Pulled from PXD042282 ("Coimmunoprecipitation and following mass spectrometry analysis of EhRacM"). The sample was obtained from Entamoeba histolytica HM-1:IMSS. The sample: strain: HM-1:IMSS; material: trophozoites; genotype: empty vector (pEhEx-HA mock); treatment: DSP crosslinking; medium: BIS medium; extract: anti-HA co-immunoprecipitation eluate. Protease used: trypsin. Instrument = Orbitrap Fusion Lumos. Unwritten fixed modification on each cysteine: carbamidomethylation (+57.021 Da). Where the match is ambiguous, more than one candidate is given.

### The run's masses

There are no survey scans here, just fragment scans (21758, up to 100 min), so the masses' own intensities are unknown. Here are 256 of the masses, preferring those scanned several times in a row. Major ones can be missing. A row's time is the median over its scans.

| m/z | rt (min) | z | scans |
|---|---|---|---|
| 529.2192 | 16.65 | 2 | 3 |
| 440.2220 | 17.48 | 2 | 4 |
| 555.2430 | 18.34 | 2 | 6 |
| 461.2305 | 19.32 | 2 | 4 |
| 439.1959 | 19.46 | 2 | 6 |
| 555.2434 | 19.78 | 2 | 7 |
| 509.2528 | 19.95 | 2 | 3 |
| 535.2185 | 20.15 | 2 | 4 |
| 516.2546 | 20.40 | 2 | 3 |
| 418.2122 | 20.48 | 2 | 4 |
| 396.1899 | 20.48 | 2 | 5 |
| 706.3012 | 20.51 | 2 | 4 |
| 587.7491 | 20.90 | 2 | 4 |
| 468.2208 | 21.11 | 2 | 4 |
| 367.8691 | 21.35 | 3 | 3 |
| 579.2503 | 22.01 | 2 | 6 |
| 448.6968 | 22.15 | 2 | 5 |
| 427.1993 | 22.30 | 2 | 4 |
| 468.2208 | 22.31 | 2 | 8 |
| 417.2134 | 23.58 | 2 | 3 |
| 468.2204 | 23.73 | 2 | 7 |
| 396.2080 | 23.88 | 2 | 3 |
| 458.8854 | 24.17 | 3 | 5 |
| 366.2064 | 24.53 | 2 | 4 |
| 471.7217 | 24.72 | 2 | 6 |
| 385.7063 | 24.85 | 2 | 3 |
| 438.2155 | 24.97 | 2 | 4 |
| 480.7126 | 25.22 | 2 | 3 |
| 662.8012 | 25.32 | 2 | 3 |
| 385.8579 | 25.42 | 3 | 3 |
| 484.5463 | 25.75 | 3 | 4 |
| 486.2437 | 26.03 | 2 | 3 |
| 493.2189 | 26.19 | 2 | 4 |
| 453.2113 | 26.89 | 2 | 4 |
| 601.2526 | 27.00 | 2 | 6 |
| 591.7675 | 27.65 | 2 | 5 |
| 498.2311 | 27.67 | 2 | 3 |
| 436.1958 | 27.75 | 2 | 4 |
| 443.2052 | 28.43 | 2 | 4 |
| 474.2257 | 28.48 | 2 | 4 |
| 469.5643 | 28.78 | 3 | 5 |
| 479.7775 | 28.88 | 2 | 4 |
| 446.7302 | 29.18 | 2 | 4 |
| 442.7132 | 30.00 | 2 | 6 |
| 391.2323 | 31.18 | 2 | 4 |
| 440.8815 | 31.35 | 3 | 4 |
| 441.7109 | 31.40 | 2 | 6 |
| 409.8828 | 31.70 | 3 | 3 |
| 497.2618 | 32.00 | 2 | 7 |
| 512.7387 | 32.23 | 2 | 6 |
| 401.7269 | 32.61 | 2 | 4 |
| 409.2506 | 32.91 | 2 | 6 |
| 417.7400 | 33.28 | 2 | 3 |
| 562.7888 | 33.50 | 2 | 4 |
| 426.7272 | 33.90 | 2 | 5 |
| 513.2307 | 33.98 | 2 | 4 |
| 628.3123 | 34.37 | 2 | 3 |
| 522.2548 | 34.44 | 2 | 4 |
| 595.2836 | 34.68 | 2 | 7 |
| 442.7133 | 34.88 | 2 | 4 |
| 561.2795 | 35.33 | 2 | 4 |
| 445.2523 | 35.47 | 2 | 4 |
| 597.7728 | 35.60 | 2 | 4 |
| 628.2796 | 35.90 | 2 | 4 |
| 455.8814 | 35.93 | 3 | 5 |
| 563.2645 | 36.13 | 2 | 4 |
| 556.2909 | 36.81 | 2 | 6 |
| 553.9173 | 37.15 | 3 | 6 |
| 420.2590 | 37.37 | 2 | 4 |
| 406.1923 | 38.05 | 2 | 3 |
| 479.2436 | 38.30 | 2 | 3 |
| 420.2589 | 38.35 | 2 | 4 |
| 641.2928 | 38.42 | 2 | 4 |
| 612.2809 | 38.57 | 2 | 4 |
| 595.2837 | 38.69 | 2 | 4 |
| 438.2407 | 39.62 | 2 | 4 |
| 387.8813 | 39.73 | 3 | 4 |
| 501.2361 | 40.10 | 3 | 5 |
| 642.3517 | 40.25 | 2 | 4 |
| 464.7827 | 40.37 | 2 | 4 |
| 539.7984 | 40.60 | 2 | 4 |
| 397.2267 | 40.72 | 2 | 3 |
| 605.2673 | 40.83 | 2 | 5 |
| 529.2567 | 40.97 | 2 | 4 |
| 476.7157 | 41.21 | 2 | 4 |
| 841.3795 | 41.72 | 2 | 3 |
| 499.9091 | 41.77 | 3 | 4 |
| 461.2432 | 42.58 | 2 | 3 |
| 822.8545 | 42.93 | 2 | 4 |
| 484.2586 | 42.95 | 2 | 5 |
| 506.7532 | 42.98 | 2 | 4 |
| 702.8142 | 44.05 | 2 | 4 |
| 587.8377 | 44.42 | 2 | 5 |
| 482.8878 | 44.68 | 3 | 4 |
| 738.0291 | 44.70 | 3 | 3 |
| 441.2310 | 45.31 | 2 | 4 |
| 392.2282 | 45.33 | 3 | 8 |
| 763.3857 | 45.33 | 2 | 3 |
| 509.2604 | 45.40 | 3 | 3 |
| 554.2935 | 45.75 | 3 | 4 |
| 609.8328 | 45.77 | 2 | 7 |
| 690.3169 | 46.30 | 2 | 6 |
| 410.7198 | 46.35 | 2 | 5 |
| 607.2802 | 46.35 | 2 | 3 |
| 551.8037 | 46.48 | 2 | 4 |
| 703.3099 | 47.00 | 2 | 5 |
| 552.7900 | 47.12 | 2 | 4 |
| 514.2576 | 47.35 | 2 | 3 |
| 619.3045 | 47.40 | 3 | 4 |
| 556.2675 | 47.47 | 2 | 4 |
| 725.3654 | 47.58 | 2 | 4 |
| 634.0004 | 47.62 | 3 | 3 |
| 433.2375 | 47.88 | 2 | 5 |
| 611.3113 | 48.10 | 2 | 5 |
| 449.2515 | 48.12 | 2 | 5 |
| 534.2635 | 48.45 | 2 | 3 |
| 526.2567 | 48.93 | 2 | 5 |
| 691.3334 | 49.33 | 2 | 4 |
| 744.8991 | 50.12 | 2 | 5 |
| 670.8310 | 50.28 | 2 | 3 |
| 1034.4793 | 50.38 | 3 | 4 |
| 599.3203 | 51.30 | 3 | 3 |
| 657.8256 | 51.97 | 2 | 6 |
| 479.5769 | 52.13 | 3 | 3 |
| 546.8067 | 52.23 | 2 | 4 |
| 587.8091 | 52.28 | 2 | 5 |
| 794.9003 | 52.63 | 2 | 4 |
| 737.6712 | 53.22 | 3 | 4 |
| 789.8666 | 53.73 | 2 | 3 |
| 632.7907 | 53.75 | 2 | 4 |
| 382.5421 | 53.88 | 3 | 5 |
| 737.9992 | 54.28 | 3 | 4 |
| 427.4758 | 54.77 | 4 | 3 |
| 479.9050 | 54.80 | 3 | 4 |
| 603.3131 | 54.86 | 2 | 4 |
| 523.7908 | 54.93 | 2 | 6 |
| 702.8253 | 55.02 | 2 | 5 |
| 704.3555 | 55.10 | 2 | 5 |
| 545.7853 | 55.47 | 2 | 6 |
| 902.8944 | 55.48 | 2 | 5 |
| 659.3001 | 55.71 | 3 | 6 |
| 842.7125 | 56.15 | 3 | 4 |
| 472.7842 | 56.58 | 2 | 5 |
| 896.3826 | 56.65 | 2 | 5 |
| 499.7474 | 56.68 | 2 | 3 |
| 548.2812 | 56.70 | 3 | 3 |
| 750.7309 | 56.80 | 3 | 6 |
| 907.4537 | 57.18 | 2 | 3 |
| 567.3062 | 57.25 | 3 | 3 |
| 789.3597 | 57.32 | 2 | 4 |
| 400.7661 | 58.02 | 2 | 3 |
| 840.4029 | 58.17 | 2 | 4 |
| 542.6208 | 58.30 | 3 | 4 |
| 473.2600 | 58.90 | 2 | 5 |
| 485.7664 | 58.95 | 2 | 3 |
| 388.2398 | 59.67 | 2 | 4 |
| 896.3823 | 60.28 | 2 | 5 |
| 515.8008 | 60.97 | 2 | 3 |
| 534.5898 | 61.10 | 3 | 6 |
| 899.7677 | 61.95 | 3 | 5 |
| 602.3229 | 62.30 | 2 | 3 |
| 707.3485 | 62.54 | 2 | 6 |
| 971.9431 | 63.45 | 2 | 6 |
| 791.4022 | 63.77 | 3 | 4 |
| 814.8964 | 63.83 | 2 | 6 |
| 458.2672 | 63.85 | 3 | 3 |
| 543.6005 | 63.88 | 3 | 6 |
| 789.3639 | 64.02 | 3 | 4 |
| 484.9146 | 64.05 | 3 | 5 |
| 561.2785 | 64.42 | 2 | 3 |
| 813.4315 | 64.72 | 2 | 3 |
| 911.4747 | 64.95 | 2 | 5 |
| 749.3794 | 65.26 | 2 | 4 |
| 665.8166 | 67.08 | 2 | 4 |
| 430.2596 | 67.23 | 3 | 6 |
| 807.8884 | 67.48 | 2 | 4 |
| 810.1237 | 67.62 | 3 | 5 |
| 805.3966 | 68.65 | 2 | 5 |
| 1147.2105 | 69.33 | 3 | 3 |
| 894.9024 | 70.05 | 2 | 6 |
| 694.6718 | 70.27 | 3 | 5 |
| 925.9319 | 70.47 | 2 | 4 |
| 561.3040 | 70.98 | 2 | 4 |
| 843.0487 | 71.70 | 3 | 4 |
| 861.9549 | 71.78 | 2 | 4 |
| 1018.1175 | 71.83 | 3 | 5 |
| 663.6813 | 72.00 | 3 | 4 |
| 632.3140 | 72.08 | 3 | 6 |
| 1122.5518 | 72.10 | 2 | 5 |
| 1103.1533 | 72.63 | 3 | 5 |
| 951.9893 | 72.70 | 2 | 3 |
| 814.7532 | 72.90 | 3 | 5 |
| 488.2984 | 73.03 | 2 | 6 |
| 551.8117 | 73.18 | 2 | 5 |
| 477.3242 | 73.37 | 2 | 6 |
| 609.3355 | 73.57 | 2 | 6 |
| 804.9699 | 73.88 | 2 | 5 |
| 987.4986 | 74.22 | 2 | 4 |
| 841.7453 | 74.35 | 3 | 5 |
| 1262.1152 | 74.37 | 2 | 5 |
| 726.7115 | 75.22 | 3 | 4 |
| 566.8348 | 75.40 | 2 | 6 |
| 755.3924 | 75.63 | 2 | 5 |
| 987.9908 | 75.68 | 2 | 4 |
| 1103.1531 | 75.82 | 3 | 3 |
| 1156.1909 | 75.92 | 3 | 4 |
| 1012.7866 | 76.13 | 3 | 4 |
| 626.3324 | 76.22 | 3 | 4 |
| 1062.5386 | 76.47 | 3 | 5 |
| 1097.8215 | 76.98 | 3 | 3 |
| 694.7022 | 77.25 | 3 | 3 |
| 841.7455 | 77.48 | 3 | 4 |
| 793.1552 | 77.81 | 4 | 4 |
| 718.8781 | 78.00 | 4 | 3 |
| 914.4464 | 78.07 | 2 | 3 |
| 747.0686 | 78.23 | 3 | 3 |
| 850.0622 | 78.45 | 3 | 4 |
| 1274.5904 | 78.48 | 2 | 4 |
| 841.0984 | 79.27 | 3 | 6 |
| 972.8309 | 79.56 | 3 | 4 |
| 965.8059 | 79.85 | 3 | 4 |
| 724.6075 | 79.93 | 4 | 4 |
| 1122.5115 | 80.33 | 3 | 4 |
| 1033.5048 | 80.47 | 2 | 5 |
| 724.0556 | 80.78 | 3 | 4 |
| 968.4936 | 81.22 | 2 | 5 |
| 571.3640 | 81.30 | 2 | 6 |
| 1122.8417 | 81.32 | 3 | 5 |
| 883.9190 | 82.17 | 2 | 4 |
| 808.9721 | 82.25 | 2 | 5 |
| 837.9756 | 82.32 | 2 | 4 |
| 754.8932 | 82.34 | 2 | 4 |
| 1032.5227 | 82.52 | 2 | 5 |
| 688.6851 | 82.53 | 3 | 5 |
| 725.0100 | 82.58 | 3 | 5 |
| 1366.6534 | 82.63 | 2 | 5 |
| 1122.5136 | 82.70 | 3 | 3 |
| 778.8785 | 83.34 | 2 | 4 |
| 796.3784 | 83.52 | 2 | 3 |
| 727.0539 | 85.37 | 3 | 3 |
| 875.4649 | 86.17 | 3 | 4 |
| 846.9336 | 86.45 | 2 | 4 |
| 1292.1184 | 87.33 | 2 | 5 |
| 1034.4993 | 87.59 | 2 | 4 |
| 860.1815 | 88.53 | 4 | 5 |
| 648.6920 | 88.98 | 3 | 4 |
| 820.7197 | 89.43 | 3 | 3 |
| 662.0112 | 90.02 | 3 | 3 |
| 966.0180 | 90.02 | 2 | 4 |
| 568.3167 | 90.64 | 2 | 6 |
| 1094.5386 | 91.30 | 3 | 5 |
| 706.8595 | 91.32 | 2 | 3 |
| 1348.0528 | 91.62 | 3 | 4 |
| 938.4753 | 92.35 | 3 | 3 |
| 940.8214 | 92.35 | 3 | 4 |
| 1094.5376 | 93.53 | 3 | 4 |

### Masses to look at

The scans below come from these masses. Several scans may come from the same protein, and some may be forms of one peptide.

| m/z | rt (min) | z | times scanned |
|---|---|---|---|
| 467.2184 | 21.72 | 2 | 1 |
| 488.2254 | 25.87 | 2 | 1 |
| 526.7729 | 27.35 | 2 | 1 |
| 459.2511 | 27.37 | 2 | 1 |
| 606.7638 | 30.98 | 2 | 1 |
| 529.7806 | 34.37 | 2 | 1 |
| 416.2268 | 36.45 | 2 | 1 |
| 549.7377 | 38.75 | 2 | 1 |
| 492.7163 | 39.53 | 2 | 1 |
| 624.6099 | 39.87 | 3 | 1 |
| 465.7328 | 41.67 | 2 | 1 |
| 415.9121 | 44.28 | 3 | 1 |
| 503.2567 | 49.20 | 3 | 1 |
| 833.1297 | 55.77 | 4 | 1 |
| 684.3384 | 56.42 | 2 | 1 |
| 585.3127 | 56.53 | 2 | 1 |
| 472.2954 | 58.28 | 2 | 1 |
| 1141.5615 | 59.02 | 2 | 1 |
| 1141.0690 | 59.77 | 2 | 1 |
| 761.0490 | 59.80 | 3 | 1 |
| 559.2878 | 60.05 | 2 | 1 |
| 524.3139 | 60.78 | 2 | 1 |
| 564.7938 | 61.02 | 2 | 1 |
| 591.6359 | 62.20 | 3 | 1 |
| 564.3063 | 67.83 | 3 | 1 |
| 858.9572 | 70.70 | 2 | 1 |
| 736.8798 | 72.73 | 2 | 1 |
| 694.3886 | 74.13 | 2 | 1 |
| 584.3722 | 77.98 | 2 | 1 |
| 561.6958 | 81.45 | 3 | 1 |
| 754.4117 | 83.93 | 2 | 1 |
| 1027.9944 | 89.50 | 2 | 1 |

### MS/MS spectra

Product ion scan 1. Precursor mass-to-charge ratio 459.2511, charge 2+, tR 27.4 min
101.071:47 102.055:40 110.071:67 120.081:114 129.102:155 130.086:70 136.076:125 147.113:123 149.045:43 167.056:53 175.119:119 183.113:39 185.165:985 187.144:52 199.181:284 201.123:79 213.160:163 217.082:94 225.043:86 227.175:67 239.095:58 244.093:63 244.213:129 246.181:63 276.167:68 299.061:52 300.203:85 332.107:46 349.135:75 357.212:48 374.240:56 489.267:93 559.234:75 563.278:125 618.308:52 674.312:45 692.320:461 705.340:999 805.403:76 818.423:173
Leading candidate: VISEDQVK, probability 0.99
Protein: protein disulfide-isomerase (EHI_110350, C4LU87)
Ions assigned:
immonium Q	101.071
immonium E	102.055
y1-H2O	129.102
y1-NH3	130.086
y1	147.113
int(IS-H2O)	183.113
a2	185.165
int(IS)	201.123
b2	213.160
int(SE)	217.082
int(DQ)	244.093
y2	246.181
int(SED)	332.107
y3-NH3	357.212
y3	374.240
y4	489.267
y5	618.308
y6	705.340
y7	818.423

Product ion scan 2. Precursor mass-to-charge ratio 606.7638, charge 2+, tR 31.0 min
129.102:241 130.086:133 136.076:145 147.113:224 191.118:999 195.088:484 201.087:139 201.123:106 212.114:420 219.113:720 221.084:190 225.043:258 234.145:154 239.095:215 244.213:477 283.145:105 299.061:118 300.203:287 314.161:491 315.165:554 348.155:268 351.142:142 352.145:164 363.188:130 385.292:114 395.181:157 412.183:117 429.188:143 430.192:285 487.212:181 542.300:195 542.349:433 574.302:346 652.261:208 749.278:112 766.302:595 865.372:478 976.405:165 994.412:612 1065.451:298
Leading candidate: FAEVNCEESK, probability 0.99
Protein: protein disulfide-isomerase (EHI_110350, C4LU87)
Ions assigned:
y1-H2O	129.102
y1-NH3	130.086
y1	147.113
a2	191.118
int(AE)	201.087
b2	219.113
y2	234.145
b3	348.155
y3	363.188
y5	652.261
y6-NH3	749.278
y6	766.302
y7	865.372
y8-H2O	976.405
y8	994.412
y9	1065.451

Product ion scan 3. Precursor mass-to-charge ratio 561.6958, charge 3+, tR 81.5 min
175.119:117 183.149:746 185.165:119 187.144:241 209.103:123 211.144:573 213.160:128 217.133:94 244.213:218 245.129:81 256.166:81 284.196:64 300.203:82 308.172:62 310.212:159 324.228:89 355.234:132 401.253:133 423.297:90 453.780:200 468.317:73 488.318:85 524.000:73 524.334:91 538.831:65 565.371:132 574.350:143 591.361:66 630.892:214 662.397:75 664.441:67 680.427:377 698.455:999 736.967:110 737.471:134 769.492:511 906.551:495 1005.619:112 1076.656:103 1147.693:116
Leading candidate: LPIVLAAVHAPILSIR, probability 0.99
Protein: Dipeptidyl-peptidase, putative (EHI_182720, C4LV53)
Ions assigned:
y1	175.119
a2	183.149
int(IV-CO)	185.165
int(HA)	209.103
b2	211.144
int(IV)	213.160
int(LAA)	256.166
int(VLA)	284.196
int(AVH)	308.172
int(PIV)	310.212
b3	324.228
int(VLAA)	355.234
b4	423.297
y8^2	453.780
y4	488.318
y15^3	524.000
y15^3+i	524.334
y10^2	538.831
int(PIVLAA)	565.371
y11^2	574.350
y12^2	630.892
y13^2	680.427
y6	698.455
y14^2	736.967
y14^2+i	737.471
y7	769.492
y8	906.551
y9	1005.619
y10	1076.656
y11	1147.693

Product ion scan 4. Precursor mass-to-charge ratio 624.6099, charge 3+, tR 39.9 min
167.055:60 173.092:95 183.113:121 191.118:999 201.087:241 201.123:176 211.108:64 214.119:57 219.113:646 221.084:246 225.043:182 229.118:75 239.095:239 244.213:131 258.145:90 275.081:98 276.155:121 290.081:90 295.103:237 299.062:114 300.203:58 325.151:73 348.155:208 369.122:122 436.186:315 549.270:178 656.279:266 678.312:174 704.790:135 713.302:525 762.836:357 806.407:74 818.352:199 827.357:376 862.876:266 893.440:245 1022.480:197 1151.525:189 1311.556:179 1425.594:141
Compared with scan 2, this peptide measures about 659.29 Da heavier. Shared peaks include scan 2's b2 and b3. Shifted by that mass: that scan's y1 to 806.407 (y6 here), y2 to 893.440 (y7 here), y3 to 1022.480 (y8 here), y5 to 1311.556 (y10 here), y6 to 1425.594 (y11 here).
Leading candidate: FAEVNCEESKEICEK, probability 0.99
Protein: protein disulfide-isomerase (EHI_110350, C4LU87)
Ions assigned:
int(AE-CO)	173.092
a2	191.118
int(AE)	201.087
int(EV-CO)	201.123
int(EV-H2O)	211.108
int(VN)	214.119
b2	219.113
int(EV)	229.118
y2-H2O	258.145
int(NC)	275.081
y2	276.155
int(CE)	290.081
b3	348.155
y3	436.186
y4	549.270
y10^2	656.279
y5	678.312
y11-NH3^2	704.790
y11^2	713.302
y12^2	762.836
y6	806.407
y13-H2O^2	818.352
y13^2	827.357
y14^2	862.876
y7	893.440
y8	1022.480
y9	1151.525
y10	1311.556
y11	1425.594

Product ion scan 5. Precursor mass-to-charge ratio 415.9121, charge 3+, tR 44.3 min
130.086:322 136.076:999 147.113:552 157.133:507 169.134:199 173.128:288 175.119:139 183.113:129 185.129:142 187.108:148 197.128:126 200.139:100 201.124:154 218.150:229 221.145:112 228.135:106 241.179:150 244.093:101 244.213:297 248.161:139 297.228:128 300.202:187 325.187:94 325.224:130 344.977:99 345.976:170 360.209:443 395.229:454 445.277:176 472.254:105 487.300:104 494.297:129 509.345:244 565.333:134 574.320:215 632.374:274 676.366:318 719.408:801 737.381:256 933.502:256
Leading candidate: ALKPVYENLAK, probability 0.99
Protein: protein disulfide-isomerase (EHI_110350, C4LU87)
Ions assigned:
y1-NH3	130.086
immonium Y	136.076
y1	147.113
a2	157.133
b2	185.129
b4-NH3^2	197.128
y2-H2O	200.139
y2-NH3	201.124
y2	218.150
int(NL)	228.135
int(EN)	244.093
int(KPV)	325.224
y4	445.277
b5	509.345
y5	574.320
y6	737.381
y8	933.502

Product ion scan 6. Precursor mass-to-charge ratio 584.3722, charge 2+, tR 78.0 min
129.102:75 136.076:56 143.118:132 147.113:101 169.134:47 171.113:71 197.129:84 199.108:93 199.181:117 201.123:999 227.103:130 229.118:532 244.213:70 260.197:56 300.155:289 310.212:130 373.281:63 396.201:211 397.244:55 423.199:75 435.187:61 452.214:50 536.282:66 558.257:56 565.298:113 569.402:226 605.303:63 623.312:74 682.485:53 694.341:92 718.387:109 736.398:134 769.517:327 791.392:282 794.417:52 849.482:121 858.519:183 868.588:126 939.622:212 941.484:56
Leading candidate: DIAVSLPVIIK, probability 0.99
Protein: Dipeptidyl-peptidase, putative (EHI_182720, C4LV53)
Ions assigned:
y1-H2O	129.102
int(AV-CO)	143.118
y1	147.113
int(PV-CO)	169.134
int(AV)	171.113
int(PV)	197.129
a2	201.123
b2	229.118
y2	260.197
b3	300.155
int(LPV)	310.212
y3	373.281
int(VSLP)	397.244
y5	569.402
y6	682.485
y7	769.517
y8	868.588
y9	939.622

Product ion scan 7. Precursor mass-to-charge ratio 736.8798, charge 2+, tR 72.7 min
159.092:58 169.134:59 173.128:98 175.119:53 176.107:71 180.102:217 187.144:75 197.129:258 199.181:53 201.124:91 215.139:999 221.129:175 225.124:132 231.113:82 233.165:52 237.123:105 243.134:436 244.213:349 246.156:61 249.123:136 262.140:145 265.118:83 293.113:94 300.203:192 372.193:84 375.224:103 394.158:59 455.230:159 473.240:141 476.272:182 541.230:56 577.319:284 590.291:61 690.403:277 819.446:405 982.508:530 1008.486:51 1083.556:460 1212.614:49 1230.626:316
Leading candidate: ELFTYEITTLDK, probability 0.99
Protein: protein disulfide-isomerase (EHI_110350, C4LU87)
Ions assigned:
a2	215.139
int(FT-CO)	221.129
b2-H2O	225.124
int(FT-H2O)	231.113
int(TY-CO)	237.123
b2	243.134
int(FT)	249.123
y2	262.140
int(TY)	265.118
int(YE)	293.113
b3-H2O	372.193
y3	375.224
int(TYE)	394.158
b4-H2O	473.240
y4	476.272
int(FTYE)	541.230
y5	577.319
y6	690.403
y7	819.446
y8	982.508
y9	1083.556
y10-H2O	1212.614
y10	1230.626

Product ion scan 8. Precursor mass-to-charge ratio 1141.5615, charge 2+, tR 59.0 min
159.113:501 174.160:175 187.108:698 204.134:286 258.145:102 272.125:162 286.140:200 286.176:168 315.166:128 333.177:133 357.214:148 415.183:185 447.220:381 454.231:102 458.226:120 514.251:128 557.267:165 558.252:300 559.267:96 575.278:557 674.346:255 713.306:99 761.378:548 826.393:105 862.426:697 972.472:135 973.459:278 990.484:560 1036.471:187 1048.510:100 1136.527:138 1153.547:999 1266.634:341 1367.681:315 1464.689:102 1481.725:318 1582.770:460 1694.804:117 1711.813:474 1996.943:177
Leading candidate: SVVN[Deamidated]GIETNTLYQTSVQNEGK, probability 0.98
Protein: Dipeptidyl-peptidase, putative (EHI_182720, C4LV53)
Ions assigned:
a2	159.113
b2	187.108
y2	204.134
int(VN[Deamidated]G)	272.125
int(N[Deamidated]GI)	286.140
b3	286.176
y3-H2O	315.166
y3	333.177
int(N[Deamidated]GIE)	415.183
y4	447.220
b5	458.226
y5-H2O	557.267
y5-NH3	558.252
y5	575.278
y6	674.346
y7	761.378
y8	862.426
y9-H2O	972.472
y9-NH3	973.459
y9	990.484
y19^2	1048.510
y10-NH3	1136.527
y10	1153.547
y11	1266.634
y12	1367.681
y13-NH3	1464.689
y13	1481.725
y14	1582.770
y15	1711.813
y18	1996.943

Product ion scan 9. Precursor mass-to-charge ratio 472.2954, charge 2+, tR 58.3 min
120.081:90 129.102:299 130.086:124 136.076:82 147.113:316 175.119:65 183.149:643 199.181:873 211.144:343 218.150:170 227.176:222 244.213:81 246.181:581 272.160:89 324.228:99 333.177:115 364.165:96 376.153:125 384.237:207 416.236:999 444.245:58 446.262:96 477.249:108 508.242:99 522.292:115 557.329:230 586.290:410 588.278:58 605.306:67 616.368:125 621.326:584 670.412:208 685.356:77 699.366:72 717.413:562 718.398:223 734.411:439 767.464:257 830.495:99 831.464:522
Leading candidate: IITGLLDAK, probability 0.99
Protein: Dipeptidyl-peptidase, putative (EHI_182720, C4LV53)
Ions assigned:
y1-H2O	129.102
y1-NH3	130.086
y1	147.113
a2	199.181
y2	218.150
b2	227.176
int(ITG)	272.160
y3	333.177
y4	446.262
y6	616.368
y7	717.413
y8	830.495
Further peaks fit a co-eluting peptide: IPILM[Oxidation]DVK (2+, m/z 472.78): b2 211.144, y2 246.181, b3 324.228, y4 508.242, y5 621.326, y6 734.411, y7 831.464

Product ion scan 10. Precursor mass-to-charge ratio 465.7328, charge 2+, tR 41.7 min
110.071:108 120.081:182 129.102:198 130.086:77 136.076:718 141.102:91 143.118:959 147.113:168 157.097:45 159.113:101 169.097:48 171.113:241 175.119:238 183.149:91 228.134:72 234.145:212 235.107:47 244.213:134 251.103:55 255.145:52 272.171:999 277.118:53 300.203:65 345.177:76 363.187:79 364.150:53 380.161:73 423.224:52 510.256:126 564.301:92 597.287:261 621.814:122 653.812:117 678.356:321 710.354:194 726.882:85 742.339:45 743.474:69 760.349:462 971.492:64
Leading candidate: AVYSFESK, probability 0.99
Protein: Dipeptidyl-peptidase, putative (EHI_182720, C4LV53)
Ions assigned:
immonium F	120.081
y1-H2O	129.102
y1-NH3	130.086
immonium Y	136.076
a2	143.118
y1	147.113
b2	171.113
y2	234.145
int(SF)	235.107
int(YS)	251.103
int(FE)	277.118
y3-H2O	345.177
y3	363.187
int(SFE)	364.150
y4	510.256
y5	597.287
y6-H2O	742.339
y6	760.349

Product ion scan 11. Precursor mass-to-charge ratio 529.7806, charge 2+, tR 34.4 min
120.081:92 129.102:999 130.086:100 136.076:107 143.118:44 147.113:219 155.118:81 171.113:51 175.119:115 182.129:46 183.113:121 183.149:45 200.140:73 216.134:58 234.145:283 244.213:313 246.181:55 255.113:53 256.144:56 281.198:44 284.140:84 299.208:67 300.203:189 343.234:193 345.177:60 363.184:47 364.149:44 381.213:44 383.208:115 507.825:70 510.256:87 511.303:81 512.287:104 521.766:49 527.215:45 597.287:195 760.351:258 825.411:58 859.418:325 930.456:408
Against scan 10, this peptide measures about 128.10 Da heavier. The peaks in common include scan 10's y1, y2, y3, y4, y5 and y6. Shifted by that mass: scan 10's b2 to 299.208 (b3 here).
Leading candidate: KAVYSFESK, probability 0.99
Protein: Dipeptidyl-peptidase, putative (EHI_182720, C4LV53)
Ions assigned:
immonium F	120.081
y1-H2O	129.102
y1-NH3	130.086
immonium Y	136.076
int(AV-CO)	143.118
y1	147.113
int(AV)	171.113
b2-H2O	182.129
b2-NH3	183.113
b2	200.140
y2-H2O	216.134
y2	234.145
b3-H2O	281.198
b3	299.208
y3-H2O	345.177
y3	363.184
int(SFE)	364.149
y4	510.256
int(YSFE)	527.215
y5	597.287
y6	760.351
b7	825.411
y7	859.418
y8	930.456

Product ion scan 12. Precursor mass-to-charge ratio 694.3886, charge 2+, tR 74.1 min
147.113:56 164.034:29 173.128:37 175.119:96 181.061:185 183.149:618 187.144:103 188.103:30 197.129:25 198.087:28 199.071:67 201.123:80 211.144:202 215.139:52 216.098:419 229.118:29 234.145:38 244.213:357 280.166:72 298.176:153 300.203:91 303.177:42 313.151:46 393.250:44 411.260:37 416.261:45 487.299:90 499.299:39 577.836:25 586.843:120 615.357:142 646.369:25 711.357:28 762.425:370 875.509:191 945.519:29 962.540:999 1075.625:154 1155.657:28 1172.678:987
Leading candidate: SQPISLFQALQR, probability 0.99
Protein: Dipeptidyl-peptidase, putative (EHI_182720, C4LV53)
Ions assigned:
int(IS-CO)	173.128
y1	175.119
int(PI-CO)	183.149
a2	188.103
b2-H2O	198.087
b2-NH3	199.071
int(IS)	201.123
int(PI)	211.144
b2	216.098
int(PIS-H2O)	280.166
int(PIS)	298.176
y2	303.177
b3	313.151
int(PISL)	411.260
y3	416.261
y4	487.299
y10-H2O^2	577.836
y10^2	586.843
y5	615.357
y6	762.425
y7	875.509
y8-NH3	945.519
y8	962.540
y9	1075.625
y10-NH3	1155.657
y10	1172.678

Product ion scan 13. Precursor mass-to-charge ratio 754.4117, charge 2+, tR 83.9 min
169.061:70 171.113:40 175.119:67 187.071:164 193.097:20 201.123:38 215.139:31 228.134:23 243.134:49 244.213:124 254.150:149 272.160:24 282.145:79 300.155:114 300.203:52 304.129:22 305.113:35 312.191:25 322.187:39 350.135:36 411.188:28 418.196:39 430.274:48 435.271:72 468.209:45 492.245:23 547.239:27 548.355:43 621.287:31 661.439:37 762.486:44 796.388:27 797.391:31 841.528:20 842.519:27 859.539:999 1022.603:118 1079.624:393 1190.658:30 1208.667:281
Leading candidate: EGIEGYPTLILFR, probability 0.99
Protein: protein disulfide-isomerase (EHI_110350, C4LU87)
Ions assigned:
b2-H2O	169.061
int(GI)	171.113
y1	175.119
b2	187.071
int(TL)	215.139
int(IE)	243.134
a3	272.160
b3-H2O	282.145
b3	300.155
int(PTL)	312.191
y2	322.187
int(EGY)	350.135
b4-H2O	411.188
y7^2	430.274
y3	435.271
b5-H2O	468.209
y4	548.355
y5	661.439
y6	762.486
y7-H2O	841.528
y7-NH3	842.519
y7	859.539
y8	1022.603
y9	1079.624
y10-H2O	1190.658
y10	1208.667

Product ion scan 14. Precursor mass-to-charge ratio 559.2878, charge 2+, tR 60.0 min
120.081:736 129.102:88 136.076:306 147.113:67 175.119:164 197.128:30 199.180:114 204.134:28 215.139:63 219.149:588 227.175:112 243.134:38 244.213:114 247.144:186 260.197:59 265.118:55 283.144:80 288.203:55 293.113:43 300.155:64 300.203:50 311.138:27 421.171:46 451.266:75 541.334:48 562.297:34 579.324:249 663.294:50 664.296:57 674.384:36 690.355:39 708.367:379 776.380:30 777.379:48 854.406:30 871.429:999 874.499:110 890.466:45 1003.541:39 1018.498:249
Leading candidate: VFYEQYIR, probability 0.99
Protein: Dipeptidyl-peptidase, putative (EHI_182720, C4LV53)
Ions assigned:
immonium F	120.081
immonium Y	136.076
y1	175.119
a2	219.149
b2	247.144
int(YE-CO)	265.118
int(FY-CO)	283.144
y2	288.203
int(YE)	293.113
int(FY)	311.138
int(YEQ)	421.171
y3	451.266
y4-NH3	562.297
y4	579.324
y5-H2O	690.355
y5	708.367
y6-NH3	854.406
y6	871.429
y7	1018.498

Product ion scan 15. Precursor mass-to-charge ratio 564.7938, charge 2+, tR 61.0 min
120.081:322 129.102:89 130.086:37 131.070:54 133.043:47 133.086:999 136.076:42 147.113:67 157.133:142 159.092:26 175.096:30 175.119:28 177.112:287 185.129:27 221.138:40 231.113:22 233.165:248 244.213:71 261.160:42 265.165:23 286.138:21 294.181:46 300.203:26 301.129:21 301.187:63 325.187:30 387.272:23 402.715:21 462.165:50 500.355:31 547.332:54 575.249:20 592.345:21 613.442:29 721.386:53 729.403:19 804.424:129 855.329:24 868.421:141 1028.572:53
Leading candidate: FIM[Oxidation]ENALFK, probability 0.99
Protein: protein disulfide-isomerase (EHI_110350, C4LU87)
Ions assigned:
immonium F	120.081
y1-H2O	129.102
y1-NH3	130.086
y1	147.113
a2	233.165
b2	261.160
y2	294.181
int(M[Oxidation]ENA)	462.165
y5	592.345
y6	721.386
y7-CH4SO	804.424
y7	868.421
Further peaks fit a co-eluting peptide: VGDNELIVLR (2+, m/z 564.33): y1 175.119, y3 387.272, y4 500.355, y5 613.442, y9 1028.572

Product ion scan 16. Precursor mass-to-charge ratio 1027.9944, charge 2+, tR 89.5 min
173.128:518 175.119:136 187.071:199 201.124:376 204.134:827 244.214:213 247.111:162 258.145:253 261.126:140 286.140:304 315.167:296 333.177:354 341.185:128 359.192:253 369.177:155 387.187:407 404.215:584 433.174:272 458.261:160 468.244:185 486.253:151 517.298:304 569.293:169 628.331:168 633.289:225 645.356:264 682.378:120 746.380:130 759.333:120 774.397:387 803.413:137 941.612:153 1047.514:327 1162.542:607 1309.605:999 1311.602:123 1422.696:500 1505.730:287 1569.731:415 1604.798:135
Leading candidate: SLGEVM[Oxidation]LFDCIEQLAEGK, probability 0.99
Protein: Uncharacterized protein (EHI_068620, C4LU52)
Ions assigned:
a2	173.128
int(GE)	187.071
b2	201.124
y2	204.134
int(VM[Oxidation])	247.111
b3	258.145
int(M[Oxidation]L)	261.126
int(GEV)	286.140
y3-H2O	315.167
y3	333.177
a4	359.192
b4-H2O	369.177
b4	387.187
y4	404.215
int(GEVM[Oxidation])	433.174
a5	458.261
b5-H2O	468.244
b5	486.253
y5	517.298
b6-CH4SO	569.293
y6-NH3	628.331
b6	633.289
y6	645.356
b7-CH4SO	682.378
b7	746.380
y7	774.397
y9	1047.514
y10	1162.542
y11	1309.605
y12	1422.696
y13-CH4SO	1505.730
y13	1569.731
y14-CH4SO	1604.798

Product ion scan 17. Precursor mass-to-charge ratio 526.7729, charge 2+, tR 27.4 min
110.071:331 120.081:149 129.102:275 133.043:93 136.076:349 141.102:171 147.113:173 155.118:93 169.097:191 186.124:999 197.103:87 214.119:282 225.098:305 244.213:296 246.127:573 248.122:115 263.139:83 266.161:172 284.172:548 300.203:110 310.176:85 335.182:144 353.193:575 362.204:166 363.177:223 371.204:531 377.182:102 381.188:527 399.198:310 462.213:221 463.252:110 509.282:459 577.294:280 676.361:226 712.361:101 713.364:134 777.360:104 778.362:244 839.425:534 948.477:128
Leading candidate: NVYVNTSQK, probability 0.99
Protein: Uncharacterized protein (EHI_068620, C4LU52)
Ions assigned:
y1-H2O	129.102
immonium Y	136.076
y1	147.113
a2	186.124
b2	214.119
y3	362.204
b3	377.182
y4	463.252
y5	577.294
y6	676.361
y7	839.425

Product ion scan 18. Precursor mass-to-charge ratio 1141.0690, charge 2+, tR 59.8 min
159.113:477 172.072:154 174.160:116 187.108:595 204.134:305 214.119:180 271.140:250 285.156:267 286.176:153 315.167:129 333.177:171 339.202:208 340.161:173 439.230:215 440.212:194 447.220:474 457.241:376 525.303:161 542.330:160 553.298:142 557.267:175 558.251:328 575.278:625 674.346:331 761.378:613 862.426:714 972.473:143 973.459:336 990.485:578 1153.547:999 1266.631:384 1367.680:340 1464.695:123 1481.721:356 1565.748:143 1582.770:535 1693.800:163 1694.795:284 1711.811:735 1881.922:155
Relative to scan 8, this peptide measures about 0.99 Da lighter. Shared peaks include that scan's y8, y9, y10, y11, y12, y13, y14 and y15. Shifted by that mass: scan 8's b5 to 457.241.
Leading candidate: SVVNGIETNTLYQTSVQNEGK, probability 0.99
Protein: Dipeptidyl-peptidase, putative (EHI_182720, C4LV53)
Ions assigned:
a2	159.113
int(NG)	172.072
b2	187.108
y2	204.134
int(VN)	214.119
int(VNG)	271.140
int(NGI)	285.156
b3	286.176
y3-H2O	315.167
y3	333.177
b5-H2O	439.230
b5-NH3	440.212
y4	447.220
b5	457.241
b6-NH3	553.298
y5-H2O	557.267
y5-NH3	558.251
y5	575.278
y6	674.346
y7	761.378
y8	862.426
y9-H2O	972.473
y9-NH3	973.459
y9	990.485
y10	1153.547
y11	1266.631
y12	1367.680
y13-NH3	1464.695
y13	1481.721
y14-NH3	1565.748
y14	1582.770
y15-H2O	1693.800
y15-NH3	1694.795
y15	1711.811
y17	1881.922

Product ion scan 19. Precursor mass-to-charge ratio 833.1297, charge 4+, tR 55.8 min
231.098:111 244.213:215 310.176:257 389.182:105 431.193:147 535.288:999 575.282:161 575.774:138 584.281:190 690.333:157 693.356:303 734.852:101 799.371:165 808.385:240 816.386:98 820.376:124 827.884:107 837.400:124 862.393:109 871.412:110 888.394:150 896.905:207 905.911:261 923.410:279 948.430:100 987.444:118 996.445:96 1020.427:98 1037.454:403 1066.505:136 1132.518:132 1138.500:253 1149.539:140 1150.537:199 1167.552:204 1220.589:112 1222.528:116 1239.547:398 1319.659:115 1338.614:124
Leading candidate: QTSHHVFTQTPFGEGSSYVTTNDDGTPQYK, probability 0.98
Protein: Dipeptidyl-peptidase, putative (EHI_182720, C4LV53)
Ions assigned:
y2	310.176
int(PQY)	389.182
int(PFGE)	431.193
y4	535.288
b10^2	584.281
b6	690.333
y6	693.356
b13^2	734.852
b14^2	799.371
y7	808.385
b7-NH3	820.376
b15^2	827.884
b7	837.400
b16-H2O^2	862.393
b17-H2O^2	905.911
y8	923.410
b18-H2O^2	987.444
b18^2	996.445
y9-NH3	1020.427
y9	1037.454
b9	1066.505
y10	1138.500
b10-H2O	1149.539
b10-NH3	1150.537
b10	1167.552
y11-NH3	1222.528
y11	1239.547
y12	1338.614

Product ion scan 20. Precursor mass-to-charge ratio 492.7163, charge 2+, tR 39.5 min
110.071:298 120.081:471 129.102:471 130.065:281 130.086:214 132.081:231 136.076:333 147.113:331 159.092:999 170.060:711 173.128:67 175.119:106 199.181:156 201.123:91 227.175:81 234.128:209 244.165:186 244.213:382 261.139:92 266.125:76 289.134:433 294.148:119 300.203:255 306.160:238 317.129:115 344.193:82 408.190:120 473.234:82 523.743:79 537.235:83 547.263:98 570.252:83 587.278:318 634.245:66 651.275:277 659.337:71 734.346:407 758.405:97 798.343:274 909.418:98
Leading candidate: WFNENM[Oxidation]K, probability 0.99
Protein: Dipeptidyl-peptidase, putative (EHI_182720, C4LV53)
Ions assigned:
immonium F	120.081
y1-H2O	129.102
y1-NH3	130.086
y1	147.113
immonium W	159.092
y2	294.148
a2	306.160
y3-CH4SO	344.193
y3	408.190
y4-CH4SO	473.234
y4	537.235
y5-CH4SO	587.278
y5-NH3	634.245
y5	651.275
y6-CH4SO	734.346
y6	798.343

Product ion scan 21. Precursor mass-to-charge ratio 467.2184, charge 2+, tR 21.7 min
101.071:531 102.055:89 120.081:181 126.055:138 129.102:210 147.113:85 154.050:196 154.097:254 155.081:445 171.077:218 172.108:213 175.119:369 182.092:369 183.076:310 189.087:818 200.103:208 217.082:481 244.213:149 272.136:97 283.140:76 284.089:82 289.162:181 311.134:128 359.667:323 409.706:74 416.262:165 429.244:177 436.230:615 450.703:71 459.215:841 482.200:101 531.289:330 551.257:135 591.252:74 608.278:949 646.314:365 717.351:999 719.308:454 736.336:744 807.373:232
Leading candidate: SEADDQIR, probability 0.99
Protein: protein disulfide-isomerase (EHI_110350, C4LU87)
Ions assigned:
immonium Q	101.071
immonium E	102.055
y1	175.119
a2	189.087
b2	217.082
y3	416.262
y4	531.289
y5	646.314
y6	717.351

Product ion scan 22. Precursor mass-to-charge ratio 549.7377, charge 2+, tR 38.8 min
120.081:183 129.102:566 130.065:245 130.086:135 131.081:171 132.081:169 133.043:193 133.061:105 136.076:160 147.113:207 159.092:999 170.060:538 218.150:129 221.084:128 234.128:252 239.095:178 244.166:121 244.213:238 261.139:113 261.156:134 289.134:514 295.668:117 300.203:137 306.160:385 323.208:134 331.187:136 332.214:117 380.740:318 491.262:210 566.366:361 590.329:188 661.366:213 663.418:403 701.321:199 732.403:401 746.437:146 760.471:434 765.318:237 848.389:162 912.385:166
Compared with scan 20, this peptide measures about 114.04 Da heavier. Moved by the same mass: scan 20's y1 to 261.156 (y2 here), y5 to 765.318 (y6 here), y6 to 912.385 (y7 here).
Leading candidate: WFNENM[Oxidation]KN, probability 0.99
Protein: Dipeptidyl-peptidase, putative (EHI_182720, C4LV53)
Ions assigned:
immonium F	120.081
y1	133.061
immonium W	159.092
y2	261.156
a2	306.160
y6-CH4SO	701.321
y6	765.318
y7-CH4SO	848.389
y7	912.385

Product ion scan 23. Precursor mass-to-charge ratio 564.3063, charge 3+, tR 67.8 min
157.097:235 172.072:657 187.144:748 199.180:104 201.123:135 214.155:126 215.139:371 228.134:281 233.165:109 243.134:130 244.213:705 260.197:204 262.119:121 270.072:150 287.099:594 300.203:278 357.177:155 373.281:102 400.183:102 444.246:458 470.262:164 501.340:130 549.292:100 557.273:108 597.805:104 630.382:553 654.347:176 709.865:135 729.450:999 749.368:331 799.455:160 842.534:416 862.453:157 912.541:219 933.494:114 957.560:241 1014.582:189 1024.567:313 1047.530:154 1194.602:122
Leading candidate: GVVQLFNAIAEHQHK, probability 0.99
Protein: Uncharacterized protein (EHI_168230, C4M4Q9)
Ions assigned:
b2	157.097
y4	549.292
y10^2	597.805
y11^2	654.347
y12-NH3^2	709.865
y6	749.368
y7	862.453
y8	933.494
y9	1047.530
y10	1194.602
Further peaks fit a co-eluting peptide: NGDIVEQILK (2+, m/z 564.82): b2 172.072, y2 260.197, b3 287.099, y3 373.281, b4 400.183, y4 501.340, y5 630.382, y6 729.450, y7 842.534, y8 957.560, y9 1014.582

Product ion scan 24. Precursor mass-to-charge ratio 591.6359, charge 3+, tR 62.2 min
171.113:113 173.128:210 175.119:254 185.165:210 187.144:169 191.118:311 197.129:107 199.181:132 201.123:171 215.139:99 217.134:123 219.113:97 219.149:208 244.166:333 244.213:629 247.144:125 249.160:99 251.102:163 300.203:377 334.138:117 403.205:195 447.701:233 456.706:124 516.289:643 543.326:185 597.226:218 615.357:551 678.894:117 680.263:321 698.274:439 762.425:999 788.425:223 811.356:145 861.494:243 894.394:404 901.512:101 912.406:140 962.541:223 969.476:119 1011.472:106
Leading candidate: HSNEETITVFVINNR, probability 0.99
Protein: Dipeptidyl-peptidase, putative (EHI_182720, C4LV53)
Ions assigned:
int(TV-CO)	173.128
y1	175.119
int(TI-CO)	187.144
int(TI-H2O)	197.129
int(TV)	201.123
int(TI)	215.139
int(VF-CO)	219.149
int(VF)	247.144
y3	403.205
b8-H2O^2	447.701
b8^2	456.706
y4	516.289
b5	597.226
y5	615.357
b6-H2O	680.263
b6	698.274
y6	762.425
b7	811.356
y7	861.494
b8-H2O	894.394
b8	912.406
y8	962.541
b9	1011.472

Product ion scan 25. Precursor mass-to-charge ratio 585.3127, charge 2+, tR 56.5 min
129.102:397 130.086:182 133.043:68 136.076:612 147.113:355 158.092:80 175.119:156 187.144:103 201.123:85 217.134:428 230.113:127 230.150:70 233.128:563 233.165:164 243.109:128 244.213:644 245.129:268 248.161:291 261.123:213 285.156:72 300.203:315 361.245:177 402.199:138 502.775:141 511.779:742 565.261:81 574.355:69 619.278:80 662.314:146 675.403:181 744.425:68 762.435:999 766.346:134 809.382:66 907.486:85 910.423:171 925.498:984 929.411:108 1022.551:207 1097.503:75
Leading candidate: FPYSTNVLTK, probability 0.99
Protein: Dipeptidyl-peptidase, putative (EHI_182720, C4LV53)
Ions assigned:
y1-H2O	129.102
y1-NH3	130.086
immonium Y	136.076
y1	147.113
a2	217.134
y2-H2O	230.150
int(PY-CO)	233.128
b2	245.129
y2	248.161
int(PY)	261.123
y3	361.245
int(STNV)	402.199
y9-H2O^2	502.775
y9^2	511.779
y5	574.355
int(PYSTNV)	662.314
y6	675.403
y7-H2O	744.425
y7	762.435
b7	809.382
y8-H2O	907.486
y8	925.498
y9	1022.551

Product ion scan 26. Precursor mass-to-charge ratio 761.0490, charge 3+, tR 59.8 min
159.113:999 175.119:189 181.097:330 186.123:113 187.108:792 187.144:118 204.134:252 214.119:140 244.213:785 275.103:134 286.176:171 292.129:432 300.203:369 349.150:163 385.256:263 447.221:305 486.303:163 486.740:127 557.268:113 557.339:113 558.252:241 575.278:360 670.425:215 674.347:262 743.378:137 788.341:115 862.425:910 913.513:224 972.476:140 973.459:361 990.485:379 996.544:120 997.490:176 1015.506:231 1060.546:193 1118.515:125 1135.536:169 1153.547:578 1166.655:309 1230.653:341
The same neutral mass as scan 18, in a different charge state and at about the same time. The peaks in common include scan 18's b3, y2, y4, y5, y6, y8, y9 and y10.
Leading candidate: SVVNGIETNTLYQTSVQNEGK, probability 0.99
Protein: Dipeptidyl-peptidase, putative (EHI_182720, C4LV53)
Ions assigned:
a2	159.113
y2-H2O	186.123
b2	187.108
y2	204.134
int(VN)	214.119
b3	286.176
int(YQ)	292.129
y4	447.221
y9-H2O^2	486.740
y5-H2O	557.268
y5-NH3	558.252
y5	575.278
y6	674.347
y8	862.425
y9-H2O	972.476
y9-NH3	973.459
y9	990.485
b10-H2O	997.490
b10	1015.506
y10-H2O	1135.536
y10	1153.547

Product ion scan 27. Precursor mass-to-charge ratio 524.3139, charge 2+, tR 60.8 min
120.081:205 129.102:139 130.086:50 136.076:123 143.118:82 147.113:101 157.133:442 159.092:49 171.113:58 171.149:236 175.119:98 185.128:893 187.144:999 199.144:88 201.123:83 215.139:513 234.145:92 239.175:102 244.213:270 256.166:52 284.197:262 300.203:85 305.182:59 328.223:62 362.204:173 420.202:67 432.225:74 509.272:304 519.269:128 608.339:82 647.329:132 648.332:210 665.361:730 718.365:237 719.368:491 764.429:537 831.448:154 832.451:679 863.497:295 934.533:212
Leading candidate: IAVVGVFGASK, probability 0.99
Protein: Dipeptidyl-peptidase, putative (EHI_182720, C4LV53)
Ions assigned:
immonium F	120.081
y1-H2O	129.102
y1-NH3	130.086
int(AV-CO)	143.118
y1	147.113
a2	157.133
int(AV)	171.113
int(VV-CO)	171.149
b2	185.128
int(VV)	199.144
y2	234.145
int(VVG)	256.166
b3	284.197
y3	305.182
y4	362.204
y5	509.272
y6	608.339
y7-NH3	648.332
y7	665.361
y8	764.429
y9	863.497
y10	934.533
Further peaks fit a co-eluting peptide: TLLAQVMNR (2+, m/z 523.30): y1 175.119, b2 215.139, b3 328.223, y3 420.202, y4 519.269, y5 647.329, y6 718.365, y7 831.448

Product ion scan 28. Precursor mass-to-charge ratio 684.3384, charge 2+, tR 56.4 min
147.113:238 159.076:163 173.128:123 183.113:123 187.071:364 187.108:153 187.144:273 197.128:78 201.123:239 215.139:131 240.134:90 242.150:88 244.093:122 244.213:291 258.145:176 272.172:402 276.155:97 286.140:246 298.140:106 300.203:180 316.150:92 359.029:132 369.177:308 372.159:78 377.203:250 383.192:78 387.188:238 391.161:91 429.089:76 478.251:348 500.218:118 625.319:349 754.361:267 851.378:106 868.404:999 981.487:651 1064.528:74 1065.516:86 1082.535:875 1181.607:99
Leading candidate: ADVTLNEFTTEK, probability 0.99
Protein: Dipeptidyl-peptidase, putative (EHI_182720, C4LV53)
Ions assigned:
y1	147.113
a2	159.076
int(VT-CO)	173.128
int(VT-H2O)	183.113
b2	187.071
int(TL-CO)	187.144
int(TL-H2O)	197.128
int(VT)	201.123
int(TL)	215.139
int(NE)	244.093
a3	258.145
y2	276.155
b3	286.140
int(DVT-H2O)	298.140
int(DVT)	316.150
b4-H2O	369.177
y3	377.203
b4	387.188
int(NEF)	391.161
y4	478.251
y5	625.319
y6	754.361
y7-NH3	851.378
y7	868.404
y8	981.487
y9-H2O	1064.528
y9-NH3	1065.516
y9	1082.535
y10	1181.607

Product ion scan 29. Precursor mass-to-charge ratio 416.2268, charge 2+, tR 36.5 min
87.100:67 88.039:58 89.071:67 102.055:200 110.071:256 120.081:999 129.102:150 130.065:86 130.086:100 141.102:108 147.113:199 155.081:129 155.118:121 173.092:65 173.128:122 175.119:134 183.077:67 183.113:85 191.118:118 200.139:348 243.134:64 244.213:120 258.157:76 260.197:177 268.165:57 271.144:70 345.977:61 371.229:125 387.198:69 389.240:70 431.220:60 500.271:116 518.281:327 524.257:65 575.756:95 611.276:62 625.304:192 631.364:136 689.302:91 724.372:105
Leading candidate: EAIEELK, probability 0.90; EALEELK, probability 0.05
These differ only by I and L, which have the same mass.
Protein: protein disulfide-isomerase (EHI_110350, C4LU87)
Ions assigned, taking the likeliest candidate:
a1	102.055
y1-H2O	129.102
y1-NH3	130.086
y1	147.113
a2	173.092
b2-H2O	183.077
y2	260.197
y3-H2O	371.229
y3	389.240
y4-H2O	500.271
y4	518.281
y5	631.364

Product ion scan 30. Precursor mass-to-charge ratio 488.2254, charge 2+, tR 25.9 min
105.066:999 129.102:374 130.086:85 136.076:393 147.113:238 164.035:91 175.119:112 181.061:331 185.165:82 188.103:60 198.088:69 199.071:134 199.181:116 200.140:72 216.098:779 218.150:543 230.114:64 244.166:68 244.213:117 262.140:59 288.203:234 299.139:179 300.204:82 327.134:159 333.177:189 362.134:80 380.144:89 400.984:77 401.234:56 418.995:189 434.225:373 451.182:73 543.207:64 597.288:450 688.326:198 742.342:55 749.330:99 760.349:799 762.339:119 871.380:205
Leading candidate: SQYYTDAK, probability 0.99
Protein: Dipeptidyl-peptidase, putative (EHI_182720, C4LV53)
Ions assigned:
y1-H2O	129.102
y1-NH3	130.086
immonium Y	136.076
y1	147.113
a2	188.103
b2-H2O	198.088
b2-NH3	199.071
y2-H2O	200.140
b2	216.098
y2	218.150
int(YY-CO)	299.139
int(YY)	327.134
y3	333.177
b3-NH3	362.134
int(YTD)	380.144
y4	434.225
int(YTDA)	451.182
int(YYTD)	543.207
y5	597.288
y6-H2O	742.342
y6	760.349
y7-NH3	871.380

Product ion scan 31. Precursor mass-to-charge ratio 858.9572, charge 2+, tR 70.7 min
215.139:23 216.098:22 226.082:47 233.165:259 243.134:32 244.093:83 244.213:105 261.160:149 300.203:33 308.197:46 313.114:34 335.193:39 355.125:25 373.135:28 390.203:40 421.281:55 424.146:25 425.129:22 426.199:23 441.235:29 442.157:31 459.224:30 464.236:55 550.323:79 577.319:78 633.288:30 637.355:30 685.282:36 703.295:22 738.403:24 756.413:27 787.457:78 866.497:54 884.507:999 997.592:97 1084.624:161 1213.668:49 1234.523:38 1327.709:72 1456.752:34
Leading candidate: FLENESLPPIIESTK, probability 0.99
Protein: protein disulfide-isomerase (EHI_110350, C4LU87)
Ions assigned:
int(LE-CO)	215.139
int(EN-CO)	216.098
int(EN-H2O)	226.082
a2	233.165
int(LE)	243.134
int(EN)	244.093
b2	261.160
int(LPP)	308.197
y3	335.193
int(ENE-H2O)	355.125
int(ENE)	373.135
b3	390.203
int(LPPI)	421.281
y4	464.236
int(PPIIE)	550.323
y5	577.319
b5	633.288
int(PPIIES)	637.355
b6-NH3	703.295
y7	787.457
y8-H2O	866.497
y8	884.507
y9	997.592
y10	1084.624
y11	1213.668
y12	1327.709
y13	1456.752

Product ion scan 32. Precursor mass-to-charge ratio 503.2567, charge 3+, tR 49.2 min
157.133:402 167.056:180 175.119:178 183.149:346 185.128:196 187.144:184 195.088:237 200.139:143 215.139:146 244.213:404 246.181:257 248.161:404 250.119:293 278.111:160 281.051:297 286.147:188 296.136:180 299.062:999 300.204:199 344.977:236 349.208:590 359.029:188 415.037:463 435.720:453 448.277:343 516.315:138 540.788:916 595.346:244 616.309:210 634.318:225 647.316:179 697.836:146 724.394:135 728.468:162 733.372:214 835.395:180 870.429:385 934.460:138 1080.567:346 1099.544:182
Leading candidate: LTGHNFNEFVTTK, probability 0.99
Protein: protein disulfide-isomerase (EHI_110350, C4LU87)
Ions assigned:
a2	187.144
b2	215.139
y2	248.161
int(TGH)	296.136
y3	349.208
y4	448.277
y5	595.346
y11^2	647.316
y12^2	697.836
y6	724.394
y9	1099.544

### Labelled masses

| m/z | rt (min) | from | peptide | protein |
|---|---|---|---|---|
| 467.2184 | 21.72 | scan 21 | SEADDQIR | protein disulfide-isomerase (C4LU87) |
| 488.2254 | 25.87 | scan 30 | SQYYTDAK | Dipeptidyl-peptidase, putative (C4LV53) |
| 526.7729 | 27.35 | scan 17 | NVYVNTSQK | Uncharacterized protein (C4LU52) |
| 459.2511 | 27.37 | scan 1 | VISEDQVK | protein disulfide-isomerase (C4LU87) |
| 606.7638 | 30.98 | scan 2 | FAEVNCEESK | protein disulfide-isomerase (C4LU87) |
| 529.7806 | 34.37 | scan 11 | KAVYSFESK | Dipeptidyl-peptidase, putative (C4LV53) |
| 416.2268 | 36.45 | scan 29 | EAIEELK | protein disulfide-isomerase (C4LU87) |
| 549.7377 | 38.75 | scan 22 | WFNENM[Oxidation]KN | Dipeptidyl-peptidase, putative (C4LV53) |
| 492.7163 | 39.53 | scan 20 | WFNENM[Oxidation]K | Dipeptidyl-peptidase, putative (C4LV53) |
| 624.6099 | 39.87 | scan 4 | FAEVNCEESKEICEK | protein disulfide-isomerase (C4LU87) |
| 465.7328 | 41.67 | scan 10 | AVYSFESK | Dipeptidyl-peptidase, putative (C4LV53) |
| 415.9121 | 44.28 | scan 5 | ALKPVYENLAK | protein disulfide-isomerase (C4LU87) |
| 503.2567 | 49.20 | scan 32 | LTGHNFNEFVTTK | protein disulfide-isomerase (C4LU87) |
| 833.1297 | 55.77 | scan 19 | QTSHHVFTQTPFGEGSSYVTTNDDGTPQYK | Dipeptidyl-peptidase, putative (C4LV53) |
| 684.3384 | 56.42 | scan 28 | ADVTLNEFTTEK | Dipeptidyl-peptidase, putative (C4LV53) |
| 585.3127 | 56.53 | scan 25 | FPYSTNVLTK | Dipeptidyl-peptidase, putative (C4LV53) |
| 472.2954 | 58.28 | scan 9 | IITGLLDAK | Dipeptidyl-peptidase, putative (C4LV53) |
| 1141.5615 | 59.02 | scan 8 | SVVN[Deamidated]GIETNTLYQTSVQNEGK | Dipeptidyl-peptidase, putative (C4LV53) |
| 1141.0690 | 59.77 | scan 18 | SVVNGIETNTLYQTSVQNEGK | Dipeptidyl-peptidase, putative (C4LV53) |
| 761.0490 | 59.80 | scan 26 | SVVNGIETNTLYQTSVQNEGK | Dipeptidyl-peptidase, putative (C4LV53) |
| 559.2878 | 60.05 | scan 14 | VFYEQYIR | Dipeptidyl-peptidase, putative (C4LV53) |
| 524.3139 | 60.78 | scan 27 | IAVVGVFGASK | Dipeptidyl-peptidase, putative (C4LV53) |
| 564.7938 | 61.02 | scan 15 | FIM[Oxidation]ENALFK | protein disulfide-isomerase (C4LU87) |
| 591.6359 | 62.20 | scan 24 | HSNEETITVFVINNR | Dipeptidyl-peptidase, putative (C4LV53) |
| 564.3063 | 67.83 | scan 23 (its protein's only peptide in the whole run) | GVVQLFNAIAEHQHK | Uncharacterized protein (C4M4Q9) (rests on one peptide) |
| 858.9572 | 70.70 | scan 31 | FLENESLPPIIESTK | protein disulfide-isomerase (C4LU87) |
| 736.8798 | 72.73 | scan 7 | ELFTYEITTLDK | protein disulfide-isomerase (C4LU87) |
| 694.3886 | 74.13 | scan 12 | SQPISLFQALQR | Dipeptidyl-peptidase, putative (C4LV53) |
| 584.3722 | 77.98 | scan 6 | DIAVSLPVIIK | Dipeptidyl-peptidase, putative (C4LV53) |
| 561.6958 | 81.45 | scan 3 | LPIVLAAVHAPILSIR | Dipeptidyl-peptidase, putative (C4LV53) |
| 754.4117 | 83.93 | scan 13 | EGIEGYPTLILFR | protein disulfide-isomerase (C4LU87) |
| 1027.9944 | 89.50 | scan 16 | SLGEVM[Oxidation]LFDCIEQLAEGK | Uncharacterized protein (C4LU52) |

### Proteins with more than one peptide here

- Scans 1, 2, 4, 5, 7, 13, 15, 21, 29, 31 and 32: 11 peptides of protein disulfide-isomerase (EHI_110350, C4LU87). These scans cover residues 62-72, 80-107, 127-148, 159-166, 202-213, 285-292, 361-373 and 461-469 of its 504 residues.
- Scans 3, 6, 8, 9, 10, 11, 12, 14, 18, 19, 20, 22, 24, 25, 26, 27, 28 and 30: 16 peptides of Dipeptidyl-peptidase, putative (EHI_182720, C4LV53). These scans cover residues 44-64, 112-122, 152-181, 306-317, 323-337, 345-353, 527-570, 618-629, 639-648 and 654-669 of its 669 residues.
- Scans 16 and 17: 2 peptides of Uncharacterized protein (EHI_068620, C4LU52). These scans cover residues 51-59 and 413-430 of its 455 residues.